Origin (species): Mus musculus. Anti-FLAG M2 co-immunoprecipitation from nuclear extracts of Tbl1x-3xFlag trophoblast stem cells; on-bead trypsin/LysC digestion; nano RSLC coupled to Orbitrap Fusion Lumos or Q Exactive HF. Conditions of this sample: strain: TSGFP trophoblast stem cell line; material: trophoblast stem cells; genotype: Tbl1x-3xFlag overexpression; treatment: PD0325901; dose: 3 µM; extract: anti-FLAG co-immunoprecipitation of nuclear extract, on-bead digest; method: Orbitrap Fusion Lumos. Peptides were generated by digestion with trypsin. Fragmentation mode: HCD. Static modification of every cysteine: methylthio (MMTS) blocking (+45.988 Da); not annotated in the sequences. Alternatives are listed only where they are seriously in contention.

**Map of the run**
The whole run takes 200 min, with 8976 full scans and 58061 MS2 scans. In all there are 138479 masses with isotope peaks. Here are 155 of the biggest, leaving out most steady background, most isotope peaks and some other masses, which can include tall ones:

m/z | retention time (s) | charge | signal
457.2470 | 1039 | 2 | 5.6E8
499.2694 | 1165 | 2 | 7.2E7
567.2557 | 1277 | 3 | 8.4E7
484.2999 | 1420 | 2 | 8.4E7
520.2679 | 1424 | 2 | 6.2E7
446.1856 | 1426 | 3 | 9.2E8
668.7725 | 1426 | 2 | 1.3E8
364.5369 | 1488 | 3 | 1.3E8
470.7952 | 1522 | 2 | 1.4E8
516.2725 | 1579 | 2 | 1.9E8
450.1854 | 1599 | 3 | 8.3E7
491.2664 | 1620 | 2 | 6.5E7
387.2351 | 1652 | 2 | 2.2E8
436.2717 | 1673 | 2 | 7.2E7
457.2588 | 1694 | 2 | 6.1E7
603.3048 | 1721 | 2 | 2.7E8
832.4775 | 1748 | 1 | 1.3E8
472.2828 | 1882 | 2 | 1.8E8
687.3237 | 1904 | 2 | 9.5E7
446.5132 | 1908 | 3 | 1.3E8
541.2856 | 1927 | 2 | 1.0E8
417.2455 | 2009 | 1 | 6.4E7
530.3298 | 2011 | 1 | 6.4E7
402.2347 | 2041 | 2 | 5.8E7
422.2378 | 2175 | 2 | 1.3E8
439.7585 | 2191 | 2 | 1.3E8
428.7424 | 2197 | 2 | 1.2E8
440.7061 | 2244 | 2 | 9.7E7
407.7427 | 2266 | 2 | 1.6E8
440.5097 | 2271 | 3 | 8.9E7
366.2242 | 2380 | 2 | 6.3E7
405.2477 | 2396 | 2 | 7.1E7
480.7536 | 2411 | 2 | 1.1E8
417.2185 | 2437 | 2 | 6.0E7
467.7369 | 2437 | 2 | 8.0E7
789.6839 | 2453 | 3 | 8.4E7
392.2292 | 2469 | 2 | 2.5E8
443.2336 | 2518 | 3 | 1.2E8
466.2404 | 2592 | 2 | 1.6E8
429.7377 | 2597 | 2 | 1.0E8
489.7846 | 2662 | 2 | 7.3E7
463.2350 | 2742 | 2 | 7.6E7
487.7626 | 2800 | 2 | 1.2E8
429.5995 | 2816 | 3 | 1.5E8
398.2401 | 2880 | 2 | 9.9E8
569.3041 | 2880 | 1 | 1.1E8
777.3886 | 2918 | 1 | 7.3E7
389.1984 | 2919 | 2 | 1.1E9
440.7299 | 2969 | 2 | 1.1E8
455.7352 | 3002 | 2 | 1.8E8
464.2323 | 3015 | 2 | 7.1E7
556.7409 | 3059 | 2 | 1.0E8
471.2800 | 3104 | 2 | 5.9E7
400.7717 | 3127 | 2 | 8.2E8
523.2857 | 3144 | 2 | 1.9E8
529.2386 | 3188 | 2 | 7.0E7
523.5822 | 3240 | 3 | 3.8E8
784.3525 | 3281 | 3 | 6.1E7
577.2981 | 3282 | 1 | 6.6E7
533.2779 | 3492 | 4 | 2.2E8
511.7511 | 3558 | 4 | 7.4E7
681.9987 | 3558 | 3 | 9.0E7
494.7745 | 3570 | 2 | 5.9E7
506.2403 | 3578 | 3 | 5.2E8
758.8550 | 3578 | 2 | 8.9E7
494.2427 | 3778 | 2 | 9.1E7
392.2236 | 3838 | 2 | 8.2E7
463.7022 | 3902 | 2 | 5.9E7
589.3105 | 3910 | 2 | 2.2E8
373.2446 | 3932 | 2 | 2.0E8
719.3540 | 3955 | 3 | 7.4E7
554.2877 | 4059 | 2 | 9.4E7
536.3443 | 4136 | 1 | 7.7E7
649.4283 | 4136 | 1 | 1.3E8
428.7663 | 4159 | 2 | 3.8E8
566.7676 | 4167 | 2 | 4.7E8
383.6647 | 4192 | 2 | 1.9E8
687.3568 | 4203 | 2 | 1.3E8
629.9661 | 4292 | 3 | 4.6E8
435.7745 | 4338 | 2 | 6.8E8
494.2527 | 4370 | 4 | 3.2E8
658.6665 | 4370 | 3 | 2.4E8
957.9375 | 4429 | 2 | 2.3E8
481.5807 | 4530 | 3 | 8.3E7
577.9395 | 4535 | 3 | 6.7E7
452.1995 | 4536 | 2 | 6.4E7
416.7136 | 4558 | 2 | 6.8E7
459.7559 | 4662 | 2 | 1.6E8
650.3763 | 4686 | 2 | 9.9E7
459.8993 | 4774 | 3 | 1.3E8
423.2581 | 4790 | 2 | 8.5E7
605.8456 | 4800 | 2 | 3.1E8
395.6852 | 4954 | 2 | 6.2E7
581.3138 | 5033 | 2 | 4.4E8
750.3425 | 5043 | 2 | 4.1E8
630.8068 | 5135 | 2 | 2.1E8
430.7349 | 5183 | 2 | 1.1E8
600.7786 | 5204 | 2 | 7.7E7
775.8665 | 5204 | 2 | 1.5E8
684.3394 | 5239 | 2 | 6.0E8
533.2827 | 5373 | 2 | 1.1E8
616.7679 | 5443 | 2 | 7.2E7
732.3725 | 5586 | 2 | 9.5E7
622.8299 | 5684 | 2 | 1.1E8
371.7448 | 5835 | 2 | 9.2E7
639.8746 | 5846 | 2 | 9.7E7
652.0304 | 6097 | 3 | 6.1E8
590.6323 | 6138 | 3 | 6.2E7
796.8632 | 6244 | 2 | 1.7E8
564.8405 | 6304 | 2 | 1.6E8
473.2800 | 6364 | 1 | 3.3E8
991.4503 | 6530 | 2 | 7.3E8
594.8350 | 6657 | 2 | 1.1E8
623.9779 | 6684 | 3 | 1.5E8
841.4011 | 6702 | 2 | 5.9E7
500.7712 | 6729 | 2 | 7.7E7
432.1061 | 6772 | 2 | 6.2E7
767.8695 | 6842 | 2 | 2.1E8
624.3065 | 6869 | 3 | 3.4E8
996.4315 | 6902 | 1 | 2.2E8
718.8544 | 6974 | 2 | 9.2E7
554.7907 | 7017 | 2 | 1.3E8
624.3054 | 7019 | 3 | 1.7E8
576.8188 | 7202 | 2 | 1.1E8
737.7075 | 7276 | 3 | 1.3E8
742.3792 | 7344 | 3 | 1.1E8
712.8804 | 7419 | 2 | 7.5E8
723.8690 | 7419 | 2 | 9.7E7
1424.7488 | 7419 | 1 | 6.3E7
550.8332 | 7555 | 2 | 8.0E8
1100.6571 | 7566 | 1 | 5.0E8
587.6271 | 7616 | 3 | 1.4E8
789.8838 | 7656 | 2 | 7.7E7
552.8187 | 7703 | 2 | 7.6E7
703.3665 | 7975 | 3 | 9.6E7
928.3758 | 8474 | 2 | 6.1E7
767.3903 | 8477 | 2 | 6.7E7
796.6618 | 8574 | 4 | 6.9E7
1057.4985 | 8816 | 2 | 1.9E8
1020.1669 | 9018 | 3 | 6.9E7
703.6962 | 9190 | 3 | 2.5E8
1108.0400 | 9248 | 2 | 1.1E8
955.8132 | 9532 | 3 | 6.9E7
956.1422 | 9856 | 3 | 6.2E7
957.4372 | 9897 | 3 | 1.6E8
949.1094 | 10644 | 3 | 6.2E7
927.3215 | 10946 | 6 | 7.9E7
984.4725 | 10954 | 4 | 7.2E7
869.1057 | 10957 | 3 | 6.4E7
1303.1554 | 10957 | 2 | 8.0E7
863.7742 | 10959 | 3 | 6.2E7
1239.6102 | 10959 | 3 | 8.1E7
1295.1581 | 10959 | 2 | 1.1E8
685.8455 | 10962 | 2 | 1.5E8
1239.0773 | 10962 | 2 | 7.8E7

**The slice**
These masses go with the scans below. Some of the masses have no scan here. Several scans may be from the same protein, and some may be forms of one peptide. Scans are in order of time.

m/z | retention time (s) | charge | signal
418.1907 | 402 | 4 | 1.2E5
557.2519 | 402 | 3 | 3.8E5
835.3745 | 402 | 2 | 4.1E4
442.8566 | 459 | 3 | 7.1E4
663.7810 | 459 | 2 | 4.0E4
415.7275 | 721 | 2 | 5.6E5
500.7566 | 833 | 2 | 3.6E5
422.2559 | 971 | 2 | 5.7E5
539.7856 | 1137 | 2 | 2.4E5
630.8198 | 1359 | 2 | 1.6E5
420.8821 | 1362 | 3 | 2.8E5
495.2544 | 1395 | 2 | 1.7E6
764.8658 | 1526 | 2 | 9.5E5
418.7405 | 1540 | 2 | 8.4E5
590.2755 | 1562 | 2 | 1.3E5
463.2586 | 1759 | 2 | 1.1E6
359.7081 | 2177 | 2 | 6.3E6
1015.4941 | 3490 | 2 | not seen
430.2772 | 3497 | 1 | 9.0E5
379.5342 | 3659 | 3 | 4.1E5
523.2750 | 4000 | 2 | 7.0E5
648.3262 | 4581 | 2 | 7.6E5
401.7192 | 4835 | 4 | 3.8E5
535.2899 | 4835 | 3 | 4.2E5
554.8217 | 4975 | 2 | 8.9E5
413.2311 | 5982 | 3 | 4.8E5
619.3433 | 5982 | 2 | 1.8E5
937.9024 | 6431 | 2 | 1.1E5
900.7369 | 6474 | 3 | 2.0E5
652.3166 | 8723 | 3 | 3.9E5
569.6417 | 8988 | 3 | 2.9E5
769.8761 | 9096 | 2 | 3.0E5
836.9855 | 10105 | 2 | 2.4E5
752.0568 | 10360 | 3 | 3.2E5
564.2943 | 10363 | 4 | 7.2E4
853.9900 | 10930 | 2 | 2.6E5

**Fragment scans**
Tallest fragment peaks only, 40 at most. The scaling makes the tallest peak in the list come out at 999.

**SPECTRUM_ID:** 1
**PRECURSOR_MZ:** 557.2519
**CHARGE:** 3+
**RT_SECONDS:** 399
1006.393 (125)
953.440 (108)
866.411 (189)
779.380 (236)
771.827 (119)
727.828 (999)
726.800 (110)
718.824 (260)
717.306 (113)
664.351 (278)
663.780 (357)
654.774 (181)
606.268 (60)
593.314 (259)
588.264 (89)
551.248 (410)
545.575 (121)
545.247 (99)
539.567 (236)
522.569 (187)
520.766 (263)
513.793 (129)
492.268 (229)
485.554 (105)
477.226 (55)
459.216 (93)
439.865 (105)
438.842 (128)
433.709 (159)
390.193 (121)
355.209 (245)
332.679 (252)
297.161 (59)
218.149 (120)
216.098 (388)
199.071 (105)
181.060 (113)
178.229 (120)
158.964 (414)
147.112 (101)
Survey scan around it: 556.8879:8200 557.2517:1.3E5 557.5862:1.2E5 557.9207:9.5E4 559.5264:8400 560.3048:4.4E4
Annotation:
ion	m/z
y_1	147.112
b_2-NH3	199.071
b_2	216.098
y_2	218.149
y_5^2	297.161
y_6^2	332.679
y_3	355.209
y_7^2	390.193
y_8^2	433.709
b_4	459.216
y_9^2	477.226
y_13^3	485.554
y_4	492.268
prec-H2O^3	551.248
b_5	588.264
y_5	593.314
y_11^2	606.268
y_12-H2O^2	654.774
y_12^2	663.780
y_6	664.351
b_6	717.306
y_13-H2O^2	718.824
b_13^2	726.800
y_13^2	727.828
y_7	779.380
y_8	866.411
y_9	953.440
b_9	1006.393
Candidate: SQKDEESSDATHHAK
Estimated confidence: 0.99
Source protein: Nipped-B-like protein (Nipbl, Q6KCD5)

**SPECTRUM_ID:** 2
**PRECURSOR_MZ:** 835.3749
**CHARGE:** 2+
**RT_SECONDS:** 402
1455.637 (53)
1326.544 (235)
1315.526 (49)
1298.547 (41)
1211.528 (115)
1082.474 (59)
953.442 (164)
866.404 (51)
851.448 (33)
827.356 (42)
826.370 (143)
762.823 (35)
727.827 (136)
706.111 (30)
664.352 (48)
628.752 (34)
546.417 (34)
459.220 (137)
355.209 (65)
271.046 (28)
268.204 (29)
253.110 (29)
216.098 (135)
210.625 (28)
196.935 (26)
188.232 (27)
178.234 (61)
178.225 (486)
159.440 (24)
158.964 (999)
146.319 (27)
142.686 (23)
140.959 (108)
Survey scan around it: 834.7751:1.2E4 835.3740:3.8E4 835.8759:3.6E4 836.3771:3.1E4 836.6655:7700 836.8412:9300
Same neutral mass as scan 1, at another charge and at about the same time. The peaks in common include scan 1's b_2, b_4, y_3, y_6, y_8, y_9 and y_13^2.
Annotation:
ion	m/z
b_2	216.098
y_3	355.209
b_4	459.220
y_6	664.352
y_13^2	727.827
prec-H2O^2	826.370
y_8	866.404
y_9	953.442
y_11	1211.528
b_12	1315.526
y_12	1326.544
Candidate: SQKDEESSDATHHAK
Estimated confidence: 0.99
Source protein: Nipped-B-like protein (Nipbl, Q6KCD5)

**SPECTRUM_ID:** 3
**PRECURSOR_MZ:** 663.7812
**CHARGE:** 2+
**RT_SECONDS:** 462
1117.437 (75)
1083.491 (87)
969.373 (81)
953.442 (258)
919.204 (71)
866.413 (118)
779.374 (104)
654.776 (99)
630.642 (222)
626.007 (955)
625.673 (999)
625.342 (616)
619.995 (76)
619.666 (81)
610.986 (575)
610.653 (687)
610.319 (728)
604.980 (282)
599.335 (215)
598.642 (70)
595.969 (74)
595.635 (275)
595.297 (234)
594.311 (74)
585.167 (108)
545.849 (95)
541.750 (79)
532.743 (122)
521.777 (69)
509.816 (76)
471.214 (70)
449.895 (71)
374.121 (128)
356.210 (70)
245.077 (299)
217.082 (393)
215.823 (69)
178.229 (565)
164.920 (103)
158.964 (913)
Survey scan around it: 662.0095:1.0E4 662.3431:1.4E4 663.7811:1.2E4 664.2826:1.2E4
Compared with scan 1, this peptide measures about 343.19 Da lighter. Recurring here: that scan's y_7, y_8 and y_9. Shifted by that mass: that scan's b_5 to 245.077 (b_2 here), b_6 to 374.121 (b_3 here).
Annotation:
ion	m/z
a_2	217.082
b_2	245.077
b_3	374.121
y_10-H2O^2	532.743
y_10^2	541.750
prec-H2O^2	654.776
y_7	779.374
y_8	866.413
y_9	953.442
Candidate: DEESSDATHHAK
Estimated confidence: 0.90
Source protein: Nipped-B-like protein (Nipbl, Q6KCD5)

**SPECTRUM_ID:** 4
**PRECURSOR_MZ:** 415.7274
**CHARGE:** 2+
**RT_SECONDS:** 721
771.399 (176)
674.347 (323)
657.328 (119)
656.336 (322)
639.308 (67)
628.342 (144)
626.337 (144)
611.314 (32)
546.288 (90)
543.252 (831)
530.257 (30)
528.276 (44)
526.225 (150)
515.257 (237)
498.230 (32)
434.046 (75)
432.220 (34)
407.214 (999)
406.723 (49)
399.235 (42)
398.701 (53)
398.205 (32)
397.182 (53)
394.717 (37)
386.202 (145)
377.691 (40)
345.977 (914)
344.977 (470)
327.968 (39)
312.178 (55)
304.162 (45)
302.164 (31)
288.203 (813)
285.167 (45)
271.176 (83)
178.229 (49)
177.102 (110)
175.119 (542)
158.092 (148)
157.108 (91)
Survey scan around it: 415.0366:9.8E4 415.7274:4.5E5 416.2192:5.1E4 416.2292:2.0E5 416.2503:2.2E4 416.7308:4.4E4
Annotation:
ion	m/z
y_1-H2O	157.108
y_1-NH3	158.092
y_1	175.119
y_2	304.162
b_3	399.235
prec-H2O^2	406.723
prec-NH3^2	407.214
y_4	432.220
y_5-H2O	543.252
a_6	628.342
b_6-NH3	639.308
b_6	656.336
y_6	674.347
Candidate: RLEAGER
Estimated confidence: 0.75
Could also be: other (0.25)
Source protein: F-box/WD repeat-containing protein 8 (Fbxw8, Q8BIA4), if the peptide is right

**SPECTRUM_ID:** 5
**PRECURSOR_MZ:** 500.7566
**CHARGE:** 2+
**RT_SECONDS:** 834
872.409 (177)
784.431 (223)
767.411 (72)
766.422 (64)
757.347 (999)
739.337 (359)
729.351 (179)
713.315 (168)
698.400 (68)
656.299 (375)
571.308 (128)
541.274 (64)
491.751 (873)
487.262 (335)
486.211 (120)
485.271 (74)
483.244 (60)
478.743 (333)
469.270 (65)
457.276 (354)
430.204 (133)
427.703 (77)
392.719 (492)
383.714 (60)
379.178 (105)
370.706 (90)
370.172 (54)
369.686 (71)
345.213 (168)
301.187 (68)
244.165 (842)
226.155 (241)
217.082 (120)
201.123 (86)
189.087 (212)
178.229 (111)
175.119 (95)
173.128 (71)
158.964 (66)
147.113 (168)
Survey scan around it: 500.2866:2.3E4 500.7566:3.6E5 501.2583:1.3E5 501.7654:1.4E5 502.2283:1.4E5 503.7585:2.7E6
Annotation:
ion	m/z
y_1	147.113
a_2	189.087
b_2	217.082
y_2-H2O	226.155
y_2	244.165
y_3	345.213
b_7-H2O^2	370.172
b_7^2	379.178
y_7-H2O^2	383.714
y_7^2	392.719
b_8^2	427.703
b_4	430.204
prec-H2O^2	491.751
y_5	571.308
b_6	656.299
a_7	729.351
b_7-H2O	739.337
b_7	757.347
y_7-H2O	766.422
y_7-NH3	767.411
y_7	784.431
Candidate: SEGRPETPK
Estimated confidence: 0.99
Source protein: Nipped-B-like protein (Nipbl, Q6KCD5)

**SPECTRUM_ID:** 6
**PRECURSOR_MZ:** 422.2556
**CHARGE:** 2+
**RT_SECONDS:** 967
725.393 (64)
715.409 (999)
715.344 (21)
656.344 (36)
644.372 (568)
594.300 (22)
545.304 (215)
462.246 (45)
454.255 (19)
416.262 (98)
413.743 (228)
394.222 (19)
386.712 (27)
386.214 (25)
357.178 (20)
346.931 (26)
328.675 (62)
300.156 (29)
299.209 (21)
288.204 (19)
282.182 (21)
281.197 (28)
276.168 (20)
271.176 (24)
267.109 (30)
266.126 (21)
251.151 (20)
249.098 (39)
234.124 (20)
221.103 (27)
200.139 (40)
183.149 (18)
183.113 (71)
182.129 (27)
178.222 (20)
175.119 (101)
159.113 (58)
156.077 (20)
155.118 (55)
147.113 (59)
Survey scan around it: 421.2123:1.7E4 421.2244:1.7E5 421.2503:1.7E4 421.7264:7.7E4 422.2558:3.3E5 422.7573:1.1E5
Annotation:
ion	m/z
y_1	175.119
b_2-H2O	182.129
b_2-NH3	183.113
b_2	200.139
y_2-NH3	271.176
b_3-H2O	281.197
b_3-NH3	282.182
y_2	288.204
b_3	299.209
internal AVE	300.156
internal VEQ	357.178
prec-NH3^2	413.743
y_3	416.262
y_4	545.304
y_5	644.372
y_6	715.409
Candidate: KAVEQIR
Estimated confidence: 0.99
Source protein: Splicing factor 1 (Sf1, Q64213) (or a close relative)

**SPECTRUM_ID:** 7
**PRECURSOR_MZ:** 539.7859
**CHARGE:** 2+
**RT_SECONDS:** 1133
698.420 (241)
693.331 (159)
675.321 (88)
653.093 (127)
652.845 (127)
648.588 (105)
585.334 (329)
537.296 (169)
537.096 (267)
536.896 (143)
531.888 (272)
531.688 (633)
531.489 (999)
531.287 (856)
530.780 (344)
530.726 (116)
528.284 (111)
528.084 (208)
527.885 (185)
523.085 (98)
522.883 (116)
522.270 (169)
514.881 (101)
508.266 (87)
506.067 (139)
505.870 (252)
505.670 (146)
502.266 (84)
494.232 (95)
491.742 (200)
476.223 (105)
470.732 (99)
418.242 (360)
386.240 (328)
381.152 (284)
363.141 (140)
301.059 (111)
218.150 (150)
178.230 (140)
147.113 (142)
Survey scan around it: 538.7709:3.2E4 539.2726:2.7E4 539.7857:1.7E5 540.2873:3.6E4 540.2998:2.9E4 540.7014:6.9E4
Annotation:
ion	m/z
y_1	147.113
y_2	218.150
b_3-H2O	363.141
b_3	381.152
y_4	386.240
y_8^2	418.242
b_4-H2O	476.223
b_4	494.232
prec-H2O^2	530.780
y_6	585.334
b_6-H2O	675.321
b_6	693.331
y_7	698.420
Candidate: ENHLAQPAAK
Estimated confidence: 0.99
Source protein: PR domain zinc finger protein 2 (Prdm2, A2A7B5)

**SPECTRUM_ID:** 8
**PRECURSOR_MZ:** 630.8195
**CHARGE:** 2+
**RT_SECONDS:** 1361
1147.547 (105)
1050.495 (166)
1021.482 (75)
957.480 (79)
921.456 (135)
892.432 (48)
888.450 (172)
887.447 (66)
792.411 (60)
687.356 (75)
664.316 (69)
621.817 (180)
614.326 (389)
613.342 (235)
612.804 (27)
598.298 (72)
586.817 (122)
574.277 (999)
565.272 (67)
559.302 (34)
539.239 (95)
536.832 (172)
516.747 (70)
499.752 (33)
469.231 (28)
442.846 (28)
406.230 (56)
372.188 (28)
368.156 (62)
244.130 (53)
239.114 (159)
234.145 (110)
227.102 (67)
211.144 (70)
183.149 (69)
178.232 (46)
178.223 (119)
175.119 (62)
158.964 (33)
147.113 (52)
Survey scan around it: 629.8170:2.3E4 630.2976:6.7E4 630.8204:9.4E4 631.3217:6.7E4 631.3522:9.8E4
Annotation:
ion	m/z
y_1	147.113
a_2	183.149
b_2	211.144
internal PE	227.102
y_2	234.145
y_4	406.230
b_4	469.231
y_9-H2O^2	516.747
y_10-H2O^2	565.272
y_10^2	574.277
prec-H2O^2	621.817
y_6	664.316
y_7	792.411
y_8	921.456
y_9	1050.495
y_10	1147.547
Candidate: LPEEKEEATSK
Estimated confidence: 0.99
Source protein: HEAT repeat-containing protein 1 (Heatr1, G3X9B1)

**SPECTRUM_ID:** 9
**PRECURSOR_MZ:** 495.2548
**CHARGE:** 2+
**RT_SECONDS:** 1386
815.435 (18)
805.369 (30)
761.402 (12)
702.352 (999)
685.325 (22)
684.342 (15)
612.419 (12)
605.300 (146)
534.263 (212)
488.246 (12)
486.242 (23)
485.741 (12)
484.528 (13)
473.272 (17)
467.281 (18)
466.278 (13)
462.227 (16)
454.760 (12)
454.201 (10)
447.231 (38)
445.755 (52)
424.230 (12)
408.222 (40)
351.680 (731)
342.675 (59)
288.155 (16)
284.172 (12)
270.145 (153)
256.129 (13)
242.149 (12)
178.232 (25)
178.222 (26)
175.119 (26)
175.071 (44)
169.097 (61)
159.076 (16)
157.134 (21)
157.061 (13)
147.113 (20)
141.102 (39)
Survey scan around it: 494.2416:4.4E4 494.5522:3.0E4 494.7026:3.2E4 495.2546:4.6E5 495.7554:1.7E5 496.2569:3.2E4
Annotation:
ion	m/z
internal PA-CO	141.102
b_2-H2O	157.061
internal AS	159.076
internal PA	169.097
b_2	175.071
y_1	175.119
internal PAS	256.129
b_3-H2O	270.145
b_3	288.155
y_7-H2O^2	342.675
y_7^2	351.680
y_8^2	408.222
y_4	447.231
y_5	534.263
y_6	605.300
y_7-H2O	684.342
y_7-NH3	685.325
y_7	702.352
y_8	815.435
Candidate: SSIPASGSQR
Estimated confidence: 0.99
Source protein: G2 and S phase-expressed protein 1 (Gtse1, Q8R080)

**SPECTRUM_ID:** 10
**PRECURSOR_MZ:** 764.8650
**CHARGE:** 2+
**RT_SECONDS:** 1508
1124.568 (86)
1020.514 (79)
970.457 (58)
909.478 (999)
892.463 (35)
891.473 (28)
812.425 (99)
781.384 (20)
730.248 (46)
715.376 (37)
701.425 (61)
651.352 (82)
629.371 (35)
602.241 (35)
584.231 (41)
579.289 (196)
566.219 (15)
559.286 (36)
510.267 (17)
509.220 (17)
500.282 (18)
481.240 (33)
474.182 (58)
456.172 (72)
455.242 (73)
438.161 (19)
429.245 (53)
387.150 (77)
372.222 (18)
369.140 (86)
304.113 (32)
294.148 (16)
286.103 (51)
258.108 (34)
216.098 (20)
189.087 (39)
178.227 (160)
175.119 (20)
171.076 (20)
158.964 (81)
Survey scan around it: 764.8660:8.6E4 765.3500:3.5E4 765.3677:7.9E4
Annotation:
ion	m/z
a_2	189.087
internal SQ	216.098
b_3-H2O	286.103
b_3	304.113
y_3	372.222
b_4-H2O	387.150
y_4	429.245
y_9^2	455.242
b_5-H2O	474.182
internal PPSQA	481.240
y_5	500.282
y_10-H2O^2	510.267
b_6-H2O	602.241
y_7	715.376
y_8	812.425
y_9-H2O	891.473
y_9	909.478
y_10-NH3	1020.514
y_11	1124.568
Candidate: ESSTSQPPSQAGPQK
Estimated confidence: 0.99
Source protein: G2 and S phase-expressed protein 1 (Gtse1, Q8R080)

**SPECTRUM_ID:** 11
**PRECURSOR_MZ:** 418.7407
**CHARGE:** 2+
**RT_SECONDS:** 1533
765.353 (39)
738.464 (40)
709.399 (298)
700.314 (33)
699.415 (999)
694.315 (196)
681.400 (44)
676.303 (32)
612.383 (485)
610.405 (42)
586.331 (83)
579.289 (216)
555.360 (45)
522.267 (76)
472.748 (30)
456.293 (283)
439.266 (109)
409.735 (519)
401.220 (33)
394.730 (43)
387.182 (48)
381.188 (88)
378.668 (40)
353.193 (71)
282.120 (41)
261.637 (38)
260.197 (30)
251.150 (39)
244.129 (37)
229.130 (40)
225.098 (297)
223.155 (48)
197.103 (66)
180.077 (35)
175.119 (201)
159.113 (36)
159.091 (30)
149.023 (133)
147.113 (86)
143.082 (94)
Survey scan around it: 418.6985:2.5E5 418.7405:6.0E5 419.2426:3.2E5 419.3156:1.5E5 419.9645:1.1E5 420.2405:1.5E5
Annotation:
ion	m/z
y_1	175.119
a_2	197.103
b_2	225.098
y_2-NH3	229.130
internal SGV	244.129
b_3	282.120
a_4	353.193
b_4	381.188
prec-H2O^2	409.735
y_4-NH3	439.266
y_4	456.293
y_5	555.360
y_6	612.383
y_7-H2O	681.400
y_7	699.415
Candidate: HSGVPLAR
Estimated confidence: 0.99
Source protein: HEAT repeat-containing protein 1 (Heatr1, G3X9B1)

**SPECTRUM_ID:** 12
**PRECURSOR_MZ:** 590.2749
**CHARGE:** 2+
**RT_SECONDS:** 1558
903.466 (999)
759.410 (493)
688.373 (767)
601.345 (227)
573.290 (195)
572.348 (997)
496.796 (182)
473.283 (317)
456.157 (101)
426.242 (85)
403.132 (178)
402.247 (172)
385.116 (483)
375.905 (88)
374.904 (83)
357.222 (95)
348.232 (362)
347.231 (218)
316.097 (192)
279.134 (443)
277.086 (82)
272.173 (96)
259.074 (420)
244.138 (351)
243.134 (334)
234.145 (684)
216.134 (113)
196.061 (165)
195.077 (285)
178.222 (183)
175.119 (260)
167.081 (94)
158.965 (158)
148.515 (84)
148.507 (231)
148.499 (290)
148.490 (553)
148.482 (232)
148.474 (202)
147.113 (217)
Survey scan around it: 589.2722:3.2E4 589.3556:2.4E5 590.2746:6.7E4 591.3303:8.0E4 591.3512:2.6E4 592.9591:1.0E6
Annotation:
ion	m/z
y_1	175.119
b_2-H2O	259.074
b_2	277.086
b_3-H2O	316.097
y_3	402.247
b_4-H2O	403.132
y_4	473.283
y_5	601.345
y_6	688.373
y_7	759.410
y_9	903.466
Candidate: EM(+15.99)GSASQANIR
Estimated confidence: 0.99
Source protein: HEAT repeat-containing protein 1 (Heatr1, G3X9B1)

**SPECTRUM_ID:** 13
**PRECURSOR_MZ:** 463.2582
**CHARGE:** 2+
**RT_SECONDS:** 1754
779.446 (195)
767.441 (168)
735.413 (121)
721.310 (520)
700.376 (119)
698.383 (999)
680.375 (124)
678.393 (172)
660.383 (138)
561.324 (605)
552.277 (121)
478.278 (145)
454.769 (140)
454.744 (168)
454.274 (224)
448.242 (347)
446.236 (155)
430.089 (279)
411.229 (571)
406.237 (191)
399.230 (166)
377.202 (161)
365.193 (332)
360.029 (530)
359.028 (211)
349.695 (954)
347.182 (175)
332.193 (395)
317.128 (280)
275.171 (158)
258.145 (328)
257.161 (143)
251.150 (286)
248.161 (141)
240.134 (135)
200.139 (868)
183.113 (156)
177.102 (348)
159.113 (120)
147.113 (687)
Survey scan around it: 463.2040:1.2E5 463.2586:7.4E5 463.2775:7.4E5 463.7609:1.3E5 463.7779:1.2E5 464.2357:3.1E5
Annotation:
ion	m/z
y_1	147.113
a_2	200.139
internal LH	251.150
y_2-H2O	258.145
b_3-H2O	347.182
y_6^2	349.695
b_3	365.193
y_3	377.202
y_7^2	406.237
y_4	448.242
prec-NH3^2	454.744
b_4	478.278
y_5	561.324
y_6-H2O	680.375
y_6	698.383
Candidate: NLHLATEK
Estimated confidence: 0.99
Source protein: G2 and S phase-expressed protein 1 (Gtse1, Q8R080)

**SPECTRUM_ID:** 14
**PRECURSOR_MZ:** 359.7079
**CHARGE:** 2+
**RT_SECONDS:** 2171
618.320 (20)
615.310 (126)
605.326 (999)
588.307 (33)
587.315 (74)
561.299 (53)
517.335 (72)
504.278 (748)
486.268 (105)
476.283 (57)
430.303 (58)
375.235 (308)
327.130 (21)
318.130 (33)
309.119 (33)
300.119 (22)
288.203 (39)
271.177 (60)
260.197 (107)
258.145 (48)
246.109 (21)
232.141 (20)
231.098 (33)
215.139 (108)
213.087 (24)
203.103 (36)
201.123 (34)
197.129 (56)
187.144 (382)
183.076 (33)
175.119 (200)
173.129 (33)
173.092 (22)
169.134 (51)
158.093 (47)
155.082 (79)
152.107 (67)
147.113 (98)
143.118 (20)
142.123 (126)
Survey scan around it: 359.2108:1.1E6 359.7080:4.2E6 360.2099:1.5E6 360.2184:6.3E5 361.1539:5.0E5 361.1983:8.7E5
Annotation:
ion	m/z
y_1	147.113
a_2	187.144
b_2-H2O	197.129
b_2	215.139
b_5^2	258.145
y_5-H2O	486.268
y_5	504.278
y_6-H2O	587.315
y_6	605.326
Candidate: LTDGKGK
Estimated confidence: 0.55
Could also be: other (0.45)
Source protein: Mitochondrial disaggregase (Clpb, Q60649), if the peptide is right

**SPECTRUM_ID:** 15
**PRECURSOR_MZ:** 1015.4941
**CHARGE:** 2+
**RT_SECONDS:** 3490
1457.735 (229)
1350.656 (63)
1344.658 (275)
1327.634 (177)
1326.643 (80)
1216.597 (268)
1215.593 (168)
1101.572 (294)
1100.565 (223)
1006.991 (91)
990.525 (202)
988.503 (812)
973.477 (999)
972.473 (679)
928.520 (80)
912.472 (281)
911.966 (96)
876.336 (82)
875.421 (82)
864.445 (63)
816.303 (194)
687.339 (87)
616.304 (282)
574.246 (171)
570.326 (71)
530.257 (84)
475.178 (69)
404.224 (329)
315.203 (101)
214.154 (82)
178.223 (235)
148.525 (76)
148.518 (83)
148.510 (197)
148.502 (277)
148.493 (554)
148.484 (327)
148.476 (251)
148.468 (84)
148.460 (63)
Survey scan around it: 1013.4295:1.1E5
Annotation:
ion	m/z
y_4	404.224
b_5	475.178
b_6	574.246
y_6	616.304
y_9	875.421
y_10	972.473
y_11	1100.565
y_11 13C	1101.572
y_12	1215.593
Candidate: GSQSDVLQDKPSTAPDAASR
Estimated confidence: 0.90
Source protein: G2 and S phase-expressed protein 1 (Gtse1, Q8R080)

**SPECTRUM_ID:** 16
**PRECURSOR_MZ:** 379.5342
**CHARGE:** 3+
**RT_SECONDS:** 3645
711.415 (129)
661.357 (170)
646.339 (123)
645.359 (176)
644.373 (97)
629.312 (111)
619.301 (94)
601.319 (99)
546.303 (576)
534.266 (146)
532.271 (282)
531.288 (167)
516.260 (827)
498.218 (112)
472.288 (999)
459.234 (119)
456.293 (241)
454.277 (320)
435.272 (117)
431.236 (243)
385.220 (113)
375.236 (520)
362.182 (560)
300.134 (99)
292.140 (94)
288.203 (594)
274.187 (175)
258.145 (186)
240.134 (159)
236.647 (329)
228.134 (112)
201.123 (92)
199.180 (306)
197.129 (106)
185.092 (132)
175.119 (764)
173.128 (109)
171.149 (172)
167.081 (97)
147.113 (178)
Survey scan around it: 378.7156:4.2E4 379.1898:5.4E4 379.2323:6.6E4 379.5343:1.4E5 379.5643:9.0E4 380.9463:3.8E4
Annotation:
ion	m/z
internal TV-CO	173.128
y_1	175.119
internal TV	201.123
y_4-NH3^2	228.134
y_4^2	236.647
y_2	274.187
internal HPG	292.140
b_3-H2O	362.182
y_3	375.236
y_4-H2O	454.277
b_4-H2O	459.234
y_4	472.288
b_5-H2O	516.260
b_5	534.266
Candidate: ELHPGMPTVR
Estimated confidence: 0.99
Source protein: HEAT repeat-containing protein 1 (Heatr1, G3X9B1)

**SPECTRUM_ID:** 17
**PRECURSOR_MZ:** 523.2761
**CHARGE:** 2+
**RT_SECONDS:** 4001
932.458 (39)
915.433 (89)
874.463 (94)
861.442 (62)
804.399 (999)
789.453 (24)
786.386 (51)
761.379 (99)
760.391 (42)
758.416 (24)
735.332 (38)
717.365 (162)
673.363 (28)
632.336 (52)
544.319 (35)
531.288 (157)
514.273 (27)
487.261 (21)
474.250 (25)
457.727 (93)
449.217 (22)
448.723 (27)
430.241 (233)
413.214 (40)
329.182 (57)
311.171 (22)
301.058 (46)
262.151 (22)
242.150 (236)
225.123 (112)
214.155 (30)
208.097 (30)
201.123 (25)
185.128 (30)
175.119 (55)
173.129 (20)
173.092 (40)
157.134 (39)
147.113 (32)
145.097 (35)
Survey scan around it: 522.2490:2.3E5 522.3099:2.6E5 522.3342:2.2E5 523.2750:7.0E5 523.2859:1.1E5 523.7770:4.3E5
Annotation:
ion	m/z
y_1	175.119
a_2	214.155
b_2-NH3	225.123
b_2	242.150
y_2	262.151
b_3-H2O	311.171
b_3	329.182
y_4-NH3	413.214
y_4	430.241
y_8-H2O^2	457.727
prec-H2O^2	514.273
y_5	531.288
y_6	717.365
y_7-H2O	786.386
y_7	804.399
y_8-NH3	915.433
y_8	932.458
Candidate: LQSWTPASR
Estimated confidence: 0.99
Source protein: G2 and S phase-expressed protein 1 (Gtse1, Q8R080)

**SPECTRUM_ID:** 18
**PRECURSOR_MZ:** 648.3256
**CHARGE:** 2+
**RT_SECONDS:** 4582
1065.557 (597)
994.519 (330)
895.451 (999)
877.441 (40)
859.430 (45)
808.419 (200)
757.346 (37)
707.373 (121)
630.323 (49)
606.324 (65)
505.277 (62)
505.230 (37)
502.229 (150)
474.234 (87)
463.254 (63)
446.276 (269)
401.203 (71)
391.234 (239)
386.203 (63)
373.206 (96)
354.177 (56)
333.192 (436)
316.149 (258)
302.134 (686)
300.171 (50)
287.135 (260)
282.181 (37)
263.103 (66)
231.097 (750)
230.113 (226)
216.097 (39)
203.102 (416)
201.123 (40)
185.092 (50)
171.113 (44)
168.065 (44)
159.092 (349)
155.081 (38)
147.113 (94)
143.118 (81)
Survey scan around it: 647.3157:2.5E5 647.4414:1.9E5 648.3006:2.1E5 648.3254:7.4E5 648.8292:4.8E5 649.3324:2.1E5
Annotation:
ion	m/z
internal AV-CO	143.118
y_1	147.113
internal AV	171.113
a_2	203.102
internal TN	216.097
b_2	231.097
b_3	302.134
a_4	373.206
y_3	391.234
b_4	401.203
y_4	505.277
y_5	606.324
y_6	707.373
y_7	808.419
y_8-H2O	877.441
y_8	895.451
y_9	994.519
y_10	1065.557
Candidate: TEAVSTTTNPFK
Estimated confidence: 0.99
Source protein: G2 and S phase-expressed protein 1 (Gtse1, Q8R080)

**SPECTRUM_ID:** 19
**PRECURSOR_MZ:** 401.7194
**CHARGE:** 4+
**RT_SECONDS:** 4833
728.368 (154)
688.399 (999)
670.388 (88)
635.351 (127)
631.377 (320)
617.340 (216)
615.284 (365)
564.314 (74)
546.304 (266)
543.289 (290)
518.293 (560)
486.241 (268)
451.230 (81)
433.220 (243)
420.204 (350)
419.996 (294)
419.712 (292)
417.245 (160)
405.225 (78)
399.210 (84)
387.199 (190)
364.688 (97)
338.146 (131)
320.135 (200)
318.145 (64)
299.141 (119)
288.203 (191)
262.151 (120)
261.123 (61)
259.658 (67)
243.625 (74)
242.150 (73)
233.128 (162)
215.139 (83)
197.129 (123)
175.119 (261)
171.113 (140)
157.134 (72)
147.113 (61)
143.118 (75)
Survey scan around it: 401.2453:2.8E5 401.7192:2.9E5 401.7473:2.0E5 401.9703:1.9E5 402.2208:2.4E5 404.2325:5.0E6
Annotation:
ion	m/z
y_1	175.119
internal LQ	242.150
y_4^2	243.625
y_2	262.151
y_5-H2O^2	299.141
b_3-H2O	320.135
b_3	338.146
y_6^2	364.688
y_3	399.210
y_7-H2O^2	419.712
y_7-NH3^2	420.204
b_4-H2O	433.220
b_4	451.230
y_4	486.241
b_5-H2O	546.304
b_5	564.314
y_5	615.284
b_6-H2O	617.340
b_6	635.351
y_6	728.368
Candidate: EAHLLALQIESHSR
Estimated confidence: 0.99
Source protein: G2 and S phase-expressed protein 1 (Gtse1, Q8R080)
Probable co-eluting peptide: LGLTEIR, charge 2, m/z 401.24; its peaks: b_2 171.113, y_2 288.203, y_3 417.245, y_4 518.293, y_5 631.377, y_6 688.399

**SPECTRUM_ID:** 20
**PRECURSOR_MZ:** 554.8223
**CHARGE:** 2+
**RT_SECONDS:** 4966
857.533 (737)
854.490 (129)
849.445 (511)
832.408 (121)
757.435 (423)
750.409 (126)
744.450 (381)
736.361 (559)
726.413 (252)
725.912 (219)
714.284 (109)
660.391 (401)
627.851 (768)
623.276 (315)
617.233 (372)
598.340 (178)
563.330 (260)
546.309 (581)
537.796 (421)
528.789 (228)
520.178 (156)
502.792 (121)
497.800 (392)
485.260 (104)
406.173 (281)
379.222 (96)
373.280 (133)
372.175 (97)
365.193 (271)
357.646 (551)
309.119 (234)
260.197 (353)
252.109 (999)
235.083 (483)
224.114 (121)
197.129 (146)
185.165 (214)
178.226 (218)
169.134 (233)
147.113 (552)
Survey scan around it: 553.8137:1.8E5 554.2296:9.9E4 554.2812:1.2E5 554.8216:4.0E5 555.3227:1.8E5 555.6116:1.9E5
Annotation:
ion	m/z
y_1	147.113
a_2	224.114
b_2-NH3	235.083
b_2	252.109
y_2	260.197
b_3	365.193
internal LEE	372.175
y_3	373.280
internal LEEI	485.260
y_8^2	497.800
prec-NH3^2	546.309
b_5	623.276
b_6	736.361
y_6	744.450
b_7	849.445
y_7	857.533
Candidate: NHLEEILIK
Estimated confidence: 0.99
Source protein: HEAT repeat-containing protein 1 (Heatr1, G3X9B1)

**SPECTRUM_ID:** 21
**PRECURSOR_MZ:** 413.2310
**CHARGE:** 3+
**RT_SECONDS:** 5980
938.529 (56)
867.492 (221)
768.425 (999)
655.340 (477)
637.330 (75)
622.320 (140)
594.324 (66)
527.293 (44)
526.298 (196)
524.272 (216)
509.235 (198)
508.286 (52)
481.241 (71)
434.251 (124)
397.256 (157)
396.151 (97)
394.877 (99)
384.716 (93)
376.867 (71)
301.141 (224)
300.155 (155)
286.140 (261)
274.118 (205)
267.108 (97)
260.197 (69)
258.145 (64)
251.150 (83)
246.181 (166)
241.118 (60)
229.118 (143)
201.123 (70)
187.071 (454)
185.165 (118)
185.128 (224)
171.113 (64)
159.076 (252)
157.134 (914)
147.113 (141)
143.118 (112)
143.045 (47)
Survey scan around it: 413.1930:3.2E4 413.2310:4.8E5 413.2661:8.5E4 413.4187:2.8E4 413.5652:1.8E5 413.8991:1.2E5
Annotation:
ion	m/z
internal AV-CO	143.118
y_1	147.113
a_2	157.134
internal DA-CO	159.076
internal AV	171.113
b_2	185.128
internal DA	187.071
internal LD-CO	201.123
internal LD	229.118
internal HL	251.150
y_2	260.197
internal EH	267.108
internal DAV	286.140
b_3	300.155
y_6^2	384.716
internal EEH	396.151
y_3	397.256
y_7^2	434.251
y_4-H2O	508.286
internal LEEH	509.235
y_4	526.298
y_5-H2O	637.330
y_5	655.340
y_6	768.425
y_7	867.492
y_8	938.529
Candidate: ALDAVLEEHLK
Estimated confidence: 0.99
Source protein: HEAT repeat-containing protein 1 (Heatr1, G3X9B1)

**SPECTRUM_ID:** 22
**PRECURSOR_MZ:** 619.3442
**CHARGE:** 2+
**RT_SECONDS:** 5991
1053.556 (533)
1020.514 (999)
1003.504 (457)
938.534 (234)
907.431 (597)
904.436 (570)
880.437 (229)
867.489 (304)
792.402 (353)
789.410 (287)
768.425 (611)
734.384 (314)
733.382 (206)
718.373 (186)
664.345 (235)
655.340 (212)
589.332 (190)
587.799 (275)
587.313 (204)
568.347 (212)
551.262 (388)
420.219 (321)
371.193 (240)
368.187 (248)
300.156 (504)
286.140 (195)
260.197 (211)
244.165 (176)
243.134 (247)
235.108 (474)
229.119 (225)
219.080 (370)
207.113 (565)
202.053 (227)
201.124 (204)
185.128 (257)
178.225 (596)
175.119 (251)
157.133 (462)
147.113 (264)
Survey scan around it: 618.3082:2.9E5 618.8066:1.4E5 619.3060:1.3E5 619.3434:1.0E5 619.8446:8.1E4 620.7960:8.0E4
The same neutral mass as scan 21, in a different charge state and at about the same time. Shared peaks include that scan's b_2, b_3, y_1, y_2, y_5, y_6, y_7 and y_8.
Annotation:
ion	m/z
y_1	147.113
a_2	157.133
b_2	185.128
y_2	260.197
internal DAV	286.140
b_3	300.156
b_4	371.193
y_5	655.340
y_6	768.425
y_7	867.489
y_8	938.534
y_9	1053.556
Candidate: ALDAVLEEHLK
Estimated confidence: 0.99
Source protein: HEAT repeat-containing protein 1 (Heatr1, G3X9B1)

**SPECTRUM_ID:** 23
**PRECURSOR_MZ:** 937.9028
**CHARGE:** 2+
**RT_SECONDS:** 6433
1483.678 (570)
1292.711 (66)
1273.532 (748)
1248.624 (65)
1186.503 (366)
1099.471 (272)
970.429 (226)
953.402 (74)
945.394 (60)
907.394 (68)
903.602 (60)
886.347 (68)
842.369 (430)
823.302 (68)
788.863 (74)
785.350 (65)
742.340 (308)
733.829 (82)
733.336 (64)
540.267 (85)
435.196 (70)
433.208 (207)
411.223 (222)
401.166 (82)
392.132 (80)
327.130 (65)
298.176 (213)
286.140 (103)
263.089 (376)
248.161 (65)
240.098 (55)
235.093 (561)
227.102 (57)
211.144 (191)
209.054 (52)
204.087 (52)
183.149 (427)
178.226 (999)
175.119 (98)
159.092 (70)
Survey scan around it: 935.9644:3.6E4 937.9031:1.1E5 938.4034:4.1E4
Annotation:
ion	m/z
internal PL-CO	183.149
internal PL	211.144
internal EP	227.102
a_2	235.093
y_2	248.161
b_2	263.089
internal PLS	298.176
b_3	392.132
y_3	411.223
y_4	540.267
y_13-H2O^2	733.336
y_13-NH3^2	733.829
y_13^2	742.340
y_6	785.350
y_7	842.369
y_8-NH3	953.402
y_8	970.429
y_9	1099.471
y_10	1186.503
y_11	1273.532
y_13	1483.678
Candidate: CLEPLSSEQGNMEYTK
Estimated confidence: 0.99
Source protein: HEAT repeat-containing protein 1 (Heatr1, G3X9B1)

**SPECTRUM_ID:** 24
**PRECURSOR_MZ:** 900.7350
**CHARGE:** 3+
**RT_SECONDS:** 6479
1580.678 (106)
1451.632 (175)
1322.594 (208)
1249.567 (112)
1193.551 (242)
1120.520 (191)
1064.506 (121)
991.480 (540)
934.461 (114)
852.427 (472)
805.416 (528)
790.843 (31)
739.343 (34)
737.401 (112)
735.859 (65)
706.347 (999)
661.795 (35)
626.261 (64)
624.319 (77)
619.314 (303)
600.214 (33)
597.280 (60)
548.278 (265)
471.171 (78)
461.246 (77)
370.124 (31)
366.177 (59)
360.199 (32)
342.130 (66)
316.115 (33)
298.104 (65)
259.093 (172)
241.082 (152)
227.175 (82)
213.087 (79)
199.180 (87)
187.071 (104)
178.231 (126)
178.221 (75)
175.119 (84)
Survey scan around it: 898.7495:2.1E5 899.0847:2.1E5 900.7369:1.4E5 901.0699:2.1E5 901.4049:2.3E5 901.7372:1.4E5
Annotation:
ion	m/z
y_1	175.119
internal EG	187.071
a_2	199.180
internal DP	213.087
b_2	227.175
internal EE-H2O	241.082
internal EE	259.093
internal EEG-H2O	298.104
internal EEG	316.115
internal PDE	342.130
y_3	360.199
internal HLD	366.177
y_4	461.246
internal PDEE	471.171
y_5	548.278
b_10^2	597.280
internal PDEEE	600.214
y_6	619.314
b_5	624.319
b_11^2	661.795
y_7	706.347
b_6	737.401
b_13^2	790.843
y_8	805.416
b_7	852.427
y_9	934.461
y_10	991.480
b_9	1064.506
y_11	1120.520
b_10	1193.551
y_12	1249.567
b_11	1322.594
b_12	1451.632
b_13	1580.678
Candidate: LLMEHLDPDEEEEEGEVSASTNAR
Estimated confidence: 0.99
Source protein: Nipped-B-like protein (Nipbl, Q6KCD5)

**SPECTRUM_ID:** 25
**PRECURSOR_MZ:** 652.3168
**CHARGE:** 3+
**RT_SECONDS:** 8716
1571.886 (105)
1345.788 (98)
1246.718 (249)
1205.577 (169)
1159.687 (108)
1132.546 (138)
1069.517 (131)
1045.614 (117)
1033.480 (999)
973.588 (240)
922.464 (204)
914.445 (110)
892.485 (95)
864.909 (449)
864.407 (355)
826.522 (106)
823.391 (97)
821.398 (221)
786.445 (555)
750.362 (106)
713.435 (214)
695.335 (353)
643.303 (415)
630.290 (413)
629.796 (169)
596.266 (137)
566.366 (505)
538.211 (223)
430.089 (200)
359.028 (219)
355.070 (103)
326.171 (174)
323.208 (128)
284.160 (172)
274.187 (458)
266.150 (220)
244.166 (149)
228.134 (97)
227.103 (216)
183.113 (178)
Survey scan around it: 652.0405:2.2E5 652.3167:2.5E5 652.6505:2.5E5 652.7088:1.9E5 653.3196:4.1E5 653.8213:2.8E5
Annotation:
ion	m/z
b_3	228.134
y_2	274.187
y_4	538.211
y_6	750.362
y_7	821.398
b_8	823.391
y_15^2	864.407
y_15^2 13C	864.909
b_9	922.464
y_9	1033.480
y_10	1132.546
b_12	1205.577
Candidate: GAVSELEHVPDAVLCDVR
Estimated confidence: 0.90
Source protein: F-box/WD repeat-containing protein 8 (Fbxw8, Q8BIA4)

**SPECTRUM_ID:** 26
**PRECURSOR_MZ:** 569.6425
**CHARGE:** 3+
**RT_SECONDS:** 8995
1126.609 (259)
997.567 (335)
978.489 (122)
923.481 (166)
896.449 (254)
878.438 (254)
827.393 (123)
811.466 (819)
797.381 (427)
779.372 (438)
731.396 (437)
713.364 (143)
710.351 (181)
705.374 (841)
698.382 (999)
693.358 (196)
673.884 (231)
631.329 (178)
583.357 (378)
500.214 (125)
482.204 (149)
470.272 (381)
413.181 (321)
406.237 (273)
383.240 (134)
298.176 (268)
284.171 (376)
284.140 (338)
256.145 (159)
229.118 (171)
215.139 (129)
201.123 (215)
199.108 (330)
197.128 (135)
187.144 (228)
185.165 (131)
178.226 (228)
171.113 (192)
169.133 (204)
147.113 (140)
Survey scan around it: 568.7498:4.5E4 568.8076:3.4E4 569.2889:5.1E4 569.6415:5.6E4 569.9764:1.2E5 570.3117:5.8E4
Annotation:
ion	m/z
y_1	147.113
internal PV-CO	169.133
a_2	171.113
internal PV	197.128
b_2	199.108
internal LS	201.123
internal LD	229.118
internal PW-CO	256.145
internal PW	284.140
y_2	284.171
b_3	298.176
y_3	383.240
y_7^2	406.237
internal PWE	413.181
y_4	470.272
internal PWES	500.214
y_5	583.357
y_6	698.382
y_12^2	705.374
b_6	710.351
b_7-H2O	779.372
b_7	797.381
y_7	811.466
b_8-H2O	878.438
b_8	896.449
y_9	997.567
y_10	1126.609
Candidate: TPVPWESVLDLSVHK
Estimated confidence: 0.98
Source protein: PR domain zinc finger protein 2 (Prdm2, A2A7B5)

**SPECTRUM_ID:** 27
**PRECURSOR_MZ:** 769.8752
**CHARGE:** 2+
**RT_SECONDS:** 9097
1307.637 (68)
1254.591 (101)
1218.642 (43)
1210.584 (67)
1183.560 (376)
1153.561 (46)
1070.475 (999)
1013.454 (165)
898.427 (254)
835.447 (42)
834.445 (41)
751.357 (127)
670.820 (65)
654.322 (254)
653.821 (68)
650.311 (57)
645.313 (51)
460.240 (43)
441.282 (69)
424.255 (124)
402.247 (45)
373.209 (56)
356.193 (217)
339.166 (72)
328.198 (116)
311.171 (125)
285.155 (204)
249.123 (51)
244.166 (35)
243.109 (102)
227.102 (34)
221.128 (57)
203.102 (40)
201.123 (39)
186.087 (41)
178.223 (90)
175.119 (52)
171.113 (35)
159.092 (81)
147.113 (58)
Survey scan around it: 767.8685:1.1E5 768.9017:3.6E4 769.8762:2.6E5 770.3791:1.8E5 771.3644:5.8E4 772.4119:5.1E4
Annotation:
ion	m/z
b_2	171.113
y_1	175.119
internal NA	186.087
internal FT-CO	221.128
internal GNA	243.109
internal FT	249.123
b_3	285.155
a_4	328.198
b_4-NH3	339.166
b_4	356.193
y_3	402.247
y_5	650.311
y_6	751.357
y_7	898.427
y_8	1013.454
y_9	1070.475
y_10	1183.560
y_11	1254.591
Candidate: LGNALGDFTCVNIR
Estimated confidence: 0.99
Source protein: F-box/WD repeat-containing protein 8 (Fbxw8, Q8BIA4)

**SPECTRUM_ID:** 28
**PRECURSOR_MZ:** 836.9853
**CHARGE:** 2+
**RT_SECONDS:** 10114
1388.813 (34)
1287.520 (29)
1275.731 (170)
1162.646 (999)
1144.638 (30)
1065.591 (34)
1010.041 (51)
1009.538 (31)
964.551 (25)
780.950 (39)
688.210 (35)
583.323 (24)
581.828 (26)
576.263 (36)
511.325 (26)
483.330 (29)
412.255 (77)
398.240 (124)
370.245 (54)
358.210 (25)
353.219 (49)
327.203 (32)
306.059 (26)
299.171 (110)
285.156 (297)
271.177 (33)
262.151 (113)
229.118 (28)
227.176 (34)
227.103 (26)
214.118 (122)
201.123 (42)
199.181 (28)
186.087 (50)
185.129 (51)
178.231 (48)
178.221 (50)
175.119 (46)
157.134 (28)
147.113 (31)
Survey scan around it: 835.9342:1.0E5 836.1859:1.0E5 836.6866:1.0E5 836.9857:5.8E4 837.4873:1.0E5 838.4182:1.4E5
Annotation:
ion	m/z
internal AL-CO	157.134
y_1	175.119
internal AL	185.129
internal NA	186.087
internal LL-CO	199.181
internal IS	201.123
b_2	214.118
internal LL	227.176
y_2-NH3	271.177
b_3	285.156
internal NAL	299.171
y_3-NH3	370.245
b_4	398.240
internal NALL	412.255
a_5	483.330
b_5	511.325
internal PTETF	576.263
y_10^2	581.828
y_8	964.551
y_9	1065.591
y_10-H2O	1144.638
y_10	1162.646
y_11	1275.731
y_12	1388.813
Candidate: VNALLPTETFISVIR
Estimated confidence: 0.99
Source protein: HEAT repeat-containing protein 1 (Heatr1, G3X9B1)

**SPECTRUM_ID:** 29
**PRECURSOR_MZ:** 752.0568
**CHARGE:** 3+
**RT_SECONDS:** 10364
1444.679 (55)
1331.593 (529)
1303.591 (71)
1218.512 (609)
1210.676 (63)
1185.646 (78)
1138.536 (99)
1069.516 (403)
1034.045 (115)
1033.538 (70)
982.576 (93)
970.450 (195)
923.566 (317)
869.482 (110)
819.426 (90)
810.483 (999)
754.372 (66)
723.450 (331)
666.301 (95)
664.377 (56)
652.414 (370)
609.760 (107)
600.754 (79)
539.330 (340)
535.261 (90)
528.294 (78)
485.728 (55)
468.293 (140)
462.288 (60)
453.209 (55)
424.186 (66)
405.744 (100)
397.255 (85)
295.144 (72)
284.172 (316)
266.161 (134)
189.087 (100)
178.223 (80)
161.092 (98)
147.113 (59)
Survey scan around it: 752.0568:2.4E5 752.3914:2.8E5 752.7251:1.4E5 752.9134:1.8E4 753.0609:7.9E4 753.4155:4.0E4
Annotation:
ion	m/z
y_1	147.113
a_2	161.092
b_2	189.087
y_2-H2O	266.161
y_2	284.172
y_3	397.255
y_8^2	405.744
internal VHSE	453.209
y_9^2	462.288
y_4	468.293
b_9^2	485.728
b_10^2	535.261
y_5	539.330
b_11-H2O^2	600.754
b_11^2	609.760
y_6	652.414
b_12^2	666.301
y_7	723.450
b_7	754.372
y_8	810.483
y_15^2	819.426
y_9	923.566
b_9	970.450
y_19^2	1033.538
y_19^2 13C	1034.045
b_10	1069.516
y_11	1185.646
b_11	1218.512
b_12	1331.593
b_13	1444.679
Candidate: STSELVHSEVCLLSALAALHK
Estimated confidence: 0.99
Source protein: HEAT repeat-containing protein 1 (Heatr1, G3X9B1)

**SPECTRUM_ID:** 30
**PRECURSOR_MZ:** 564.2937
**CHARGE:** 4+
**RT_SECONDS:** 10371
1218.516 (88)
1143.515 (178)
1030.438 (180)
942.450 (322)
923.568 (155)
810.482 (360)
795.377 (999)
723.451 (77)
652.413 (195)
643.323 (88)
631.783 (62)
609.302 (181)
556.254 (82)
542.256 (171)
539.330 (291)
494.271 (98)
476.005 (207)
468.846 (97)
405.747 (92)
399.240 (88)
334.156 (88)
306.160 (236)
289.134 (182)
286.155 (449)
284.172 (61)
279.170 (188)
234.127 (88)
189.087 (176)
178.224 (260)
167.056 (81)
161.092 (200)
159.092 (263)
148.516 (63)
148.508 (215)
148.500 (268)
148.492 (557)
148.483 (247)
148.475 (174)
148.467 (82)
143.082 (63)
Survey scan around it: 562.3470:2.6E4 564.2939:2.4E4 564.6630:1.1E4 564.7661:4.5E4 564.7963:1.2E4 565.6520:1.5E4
Same neutral mass as scan 29, at another charge and at about the same time. Recurring here: scan 29's b_11, y_2, y_5, y_6, y_7, y_8, y_8^2 and y_9.
Annotation:
ion	m/z
a_2	161.092
b_2	189.087
y_2	284.172
y_8^2	405.747
y_5	539.330
y_6	652.413
y_7	723.451
y_8	810.482
y_9	923.568
b_11	1218.516
Candidate: STSELVHSEVCLLSALAALHK
Estimated confidence: 0.90
Source protein: HEAT repeat-containing protein 1 (Heatr1, G3X9B1)

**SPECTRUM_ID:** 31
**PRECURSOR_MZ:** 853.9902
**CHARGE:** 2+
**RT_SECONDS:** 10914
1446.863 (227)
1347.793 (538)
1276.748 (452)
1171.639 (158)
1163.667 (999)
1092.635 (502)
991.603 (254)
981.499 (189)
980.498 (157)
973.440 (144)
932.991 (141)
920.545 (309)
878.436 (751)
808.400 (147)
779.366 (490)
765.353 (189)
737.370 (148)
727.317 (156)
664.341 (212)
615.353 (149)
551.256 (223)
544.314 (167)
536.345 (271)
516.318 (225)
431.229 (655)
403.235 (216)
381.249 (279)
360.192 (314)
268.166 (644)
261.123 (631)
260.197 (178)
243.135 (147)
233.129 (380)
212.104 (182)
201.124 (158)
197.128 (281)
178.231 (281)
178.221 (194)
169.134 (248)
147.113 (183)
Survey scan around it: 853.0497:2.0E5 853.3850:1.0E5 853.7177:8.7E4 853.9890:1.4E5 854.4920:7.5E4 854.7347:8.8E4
Annotation:
ion	m/z
y_1	147.113
internal PV-CO	169.134
internal PV	197.128
a_2	233.129
y_2	260.197
b_2	261.123
internal PVA	268.166
b_3	360.192
internal PVAI	381.249
a_4	403.235
b_4	431.229
a_5	516.318
y_4	536.345
b_5	544.314
b_6	615.353
y_8	920.545
y_10	1092.635
y_11	1163.667
b_12	1171.639
y_12	1276.748
y_13	1347.793
y_14	1446.863
Candidate: YPVAIATAGDLVYLLK
Estimated confidence: 0.99
Source protein: F-box/WD repeat-containing protein 8 (Fbxw8, Q8BIA4)

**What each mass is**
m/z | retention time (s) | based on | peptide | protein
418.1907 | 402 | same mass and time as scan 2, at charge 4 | SQKDEESSDATHHAK | Nipbl
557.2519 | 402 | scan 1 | SQKDEESSDATHHAK | Nipbl
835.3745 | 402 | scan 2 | SQKDEESSDATHHAK | Nipbl
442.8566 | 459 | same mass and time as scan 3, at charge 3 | DEESSDATHHAK | Nipbl
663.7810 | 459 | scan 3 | DEESSDATHHAK | Nipbl
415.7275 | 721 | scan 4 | RLEAGER (uncertain) | Fbxw8, if the peptide is right
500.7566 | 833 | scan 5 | SEGRPETPK | Nipbl
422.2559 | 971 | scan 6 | KAVEQIR | Sf1 (or a close relative)
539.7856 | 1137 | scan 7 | ENHLAQPAAK | Prdm2
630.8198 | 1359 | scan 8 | LPEEKEEATSK | Heatr1
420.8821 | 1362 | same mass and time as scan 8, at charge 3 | LPEEKEEATSK | Heatr1
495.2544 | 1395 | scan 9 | SSIPASGSQR | Gtse1
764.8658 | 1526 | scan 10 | ESSTSQPPSQAGPQK | Gtse1
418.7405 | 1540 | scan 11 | HSGVPLAR | Heatr1
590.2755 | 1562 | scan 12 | EM(+15.99)GSASQANIR | Heatr1
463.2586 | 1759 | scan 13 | NLHLATEK | Gtse1
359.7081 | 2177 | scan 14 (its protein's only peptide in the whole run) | LTDGKGK (uncertain) | Clpb, if the peptide is right (rests on one peptide)
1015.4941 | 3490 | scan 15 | GSQSDVLQDKPSTAPDAASR | Gtse1
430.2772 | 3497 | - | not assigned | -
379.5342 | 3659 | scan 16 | ELHPGMPTVR | Heatr1
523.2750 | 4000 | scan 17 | LQSWTPASR | Gtse1
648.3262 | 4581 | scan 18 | TEAVSTTTNPFK | Gtse1
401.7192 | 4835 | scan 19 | EAHLLALQIESHSR | Gtse1
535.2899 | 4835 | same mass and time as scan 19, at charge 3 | EAHLLALQIESHSR | Gtse1
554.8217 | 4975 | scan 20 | NHLEEILIK | Heatr1
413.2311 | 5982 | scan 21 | ALDAVLEEHLK | Heatr1
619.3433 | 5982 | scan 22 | ALDAVLEEHLK | Heatr1
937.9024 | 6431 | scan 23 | CLEPLSSEQGNMEYTK | Heatr1
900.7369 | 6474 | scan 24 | LLMEHLDPDEEEEEGEVSASTNAR | Nipbl
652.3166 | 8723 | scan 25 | GAVSELEHVPDAVLCDVR | Fbxw8
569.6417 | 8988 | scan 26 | TPVPWESVLDLSVHK | Prdm2
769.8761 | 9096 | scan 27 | LGNALGDFTCVNIR | Fbxw8
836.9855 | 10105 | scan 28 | VNALLPTETFISVIR | Heatr1
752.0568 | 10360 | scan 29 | STSELVHSEVCLLSALAALHK | Heatr1
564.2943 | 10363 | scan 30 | STSELVHSEVCLLSALAALHK | Heatr1
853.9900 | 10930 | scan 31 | YPVAIATAGDLVYLLK | Fbxw8

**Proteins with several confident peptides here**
- Scans 1, 2, 3, 5 and 24: 4 peptides of Nipped-B-like protein (Nipbl, Q6KCD5). These scans cover residues 718-726, 1688-1702 and 2617-2640 of its 2798 residues.
- Scans 7 and 26: 2 peptides of PR domain zinc finger protein 2 (Prdm2, A2A7B5). These scans cover residues 836-850 and 862-871 of its 1709 residues.
- Scans 8, 11, 12, 16, 20, 21, 22, 23, 28, 29 and 30: 9 peptides of HEAT repeat-containing protein 1 (Heatr1, G3X9B1). These scans cover residues 168-175, 377-385, 439-449, 1094-1103, 1237-1252, 1473-1483, 1590-1604, 1745-1765 and 1794-1804 of its 2143 residues.
- Scans 9, 10, 13, 15, 17, 18 and 19: 7 peptides of G2 and S phase-expressed protein 1 (Gtse1, Q8R080). These scans cover residues 86-99, 198-212, 230-237, 256-275, 339-348, 440-451 and 474-482 of its 741 residues.
- Scans 25, 27 and 31: 3 peptides of F-box/WD repeat-containing protein 8 (Fbxw8, Q8BIA4). These scans cover residues 200-217, 357-372 and 428-441 of its 598 residues. Scan 4 may belong here too.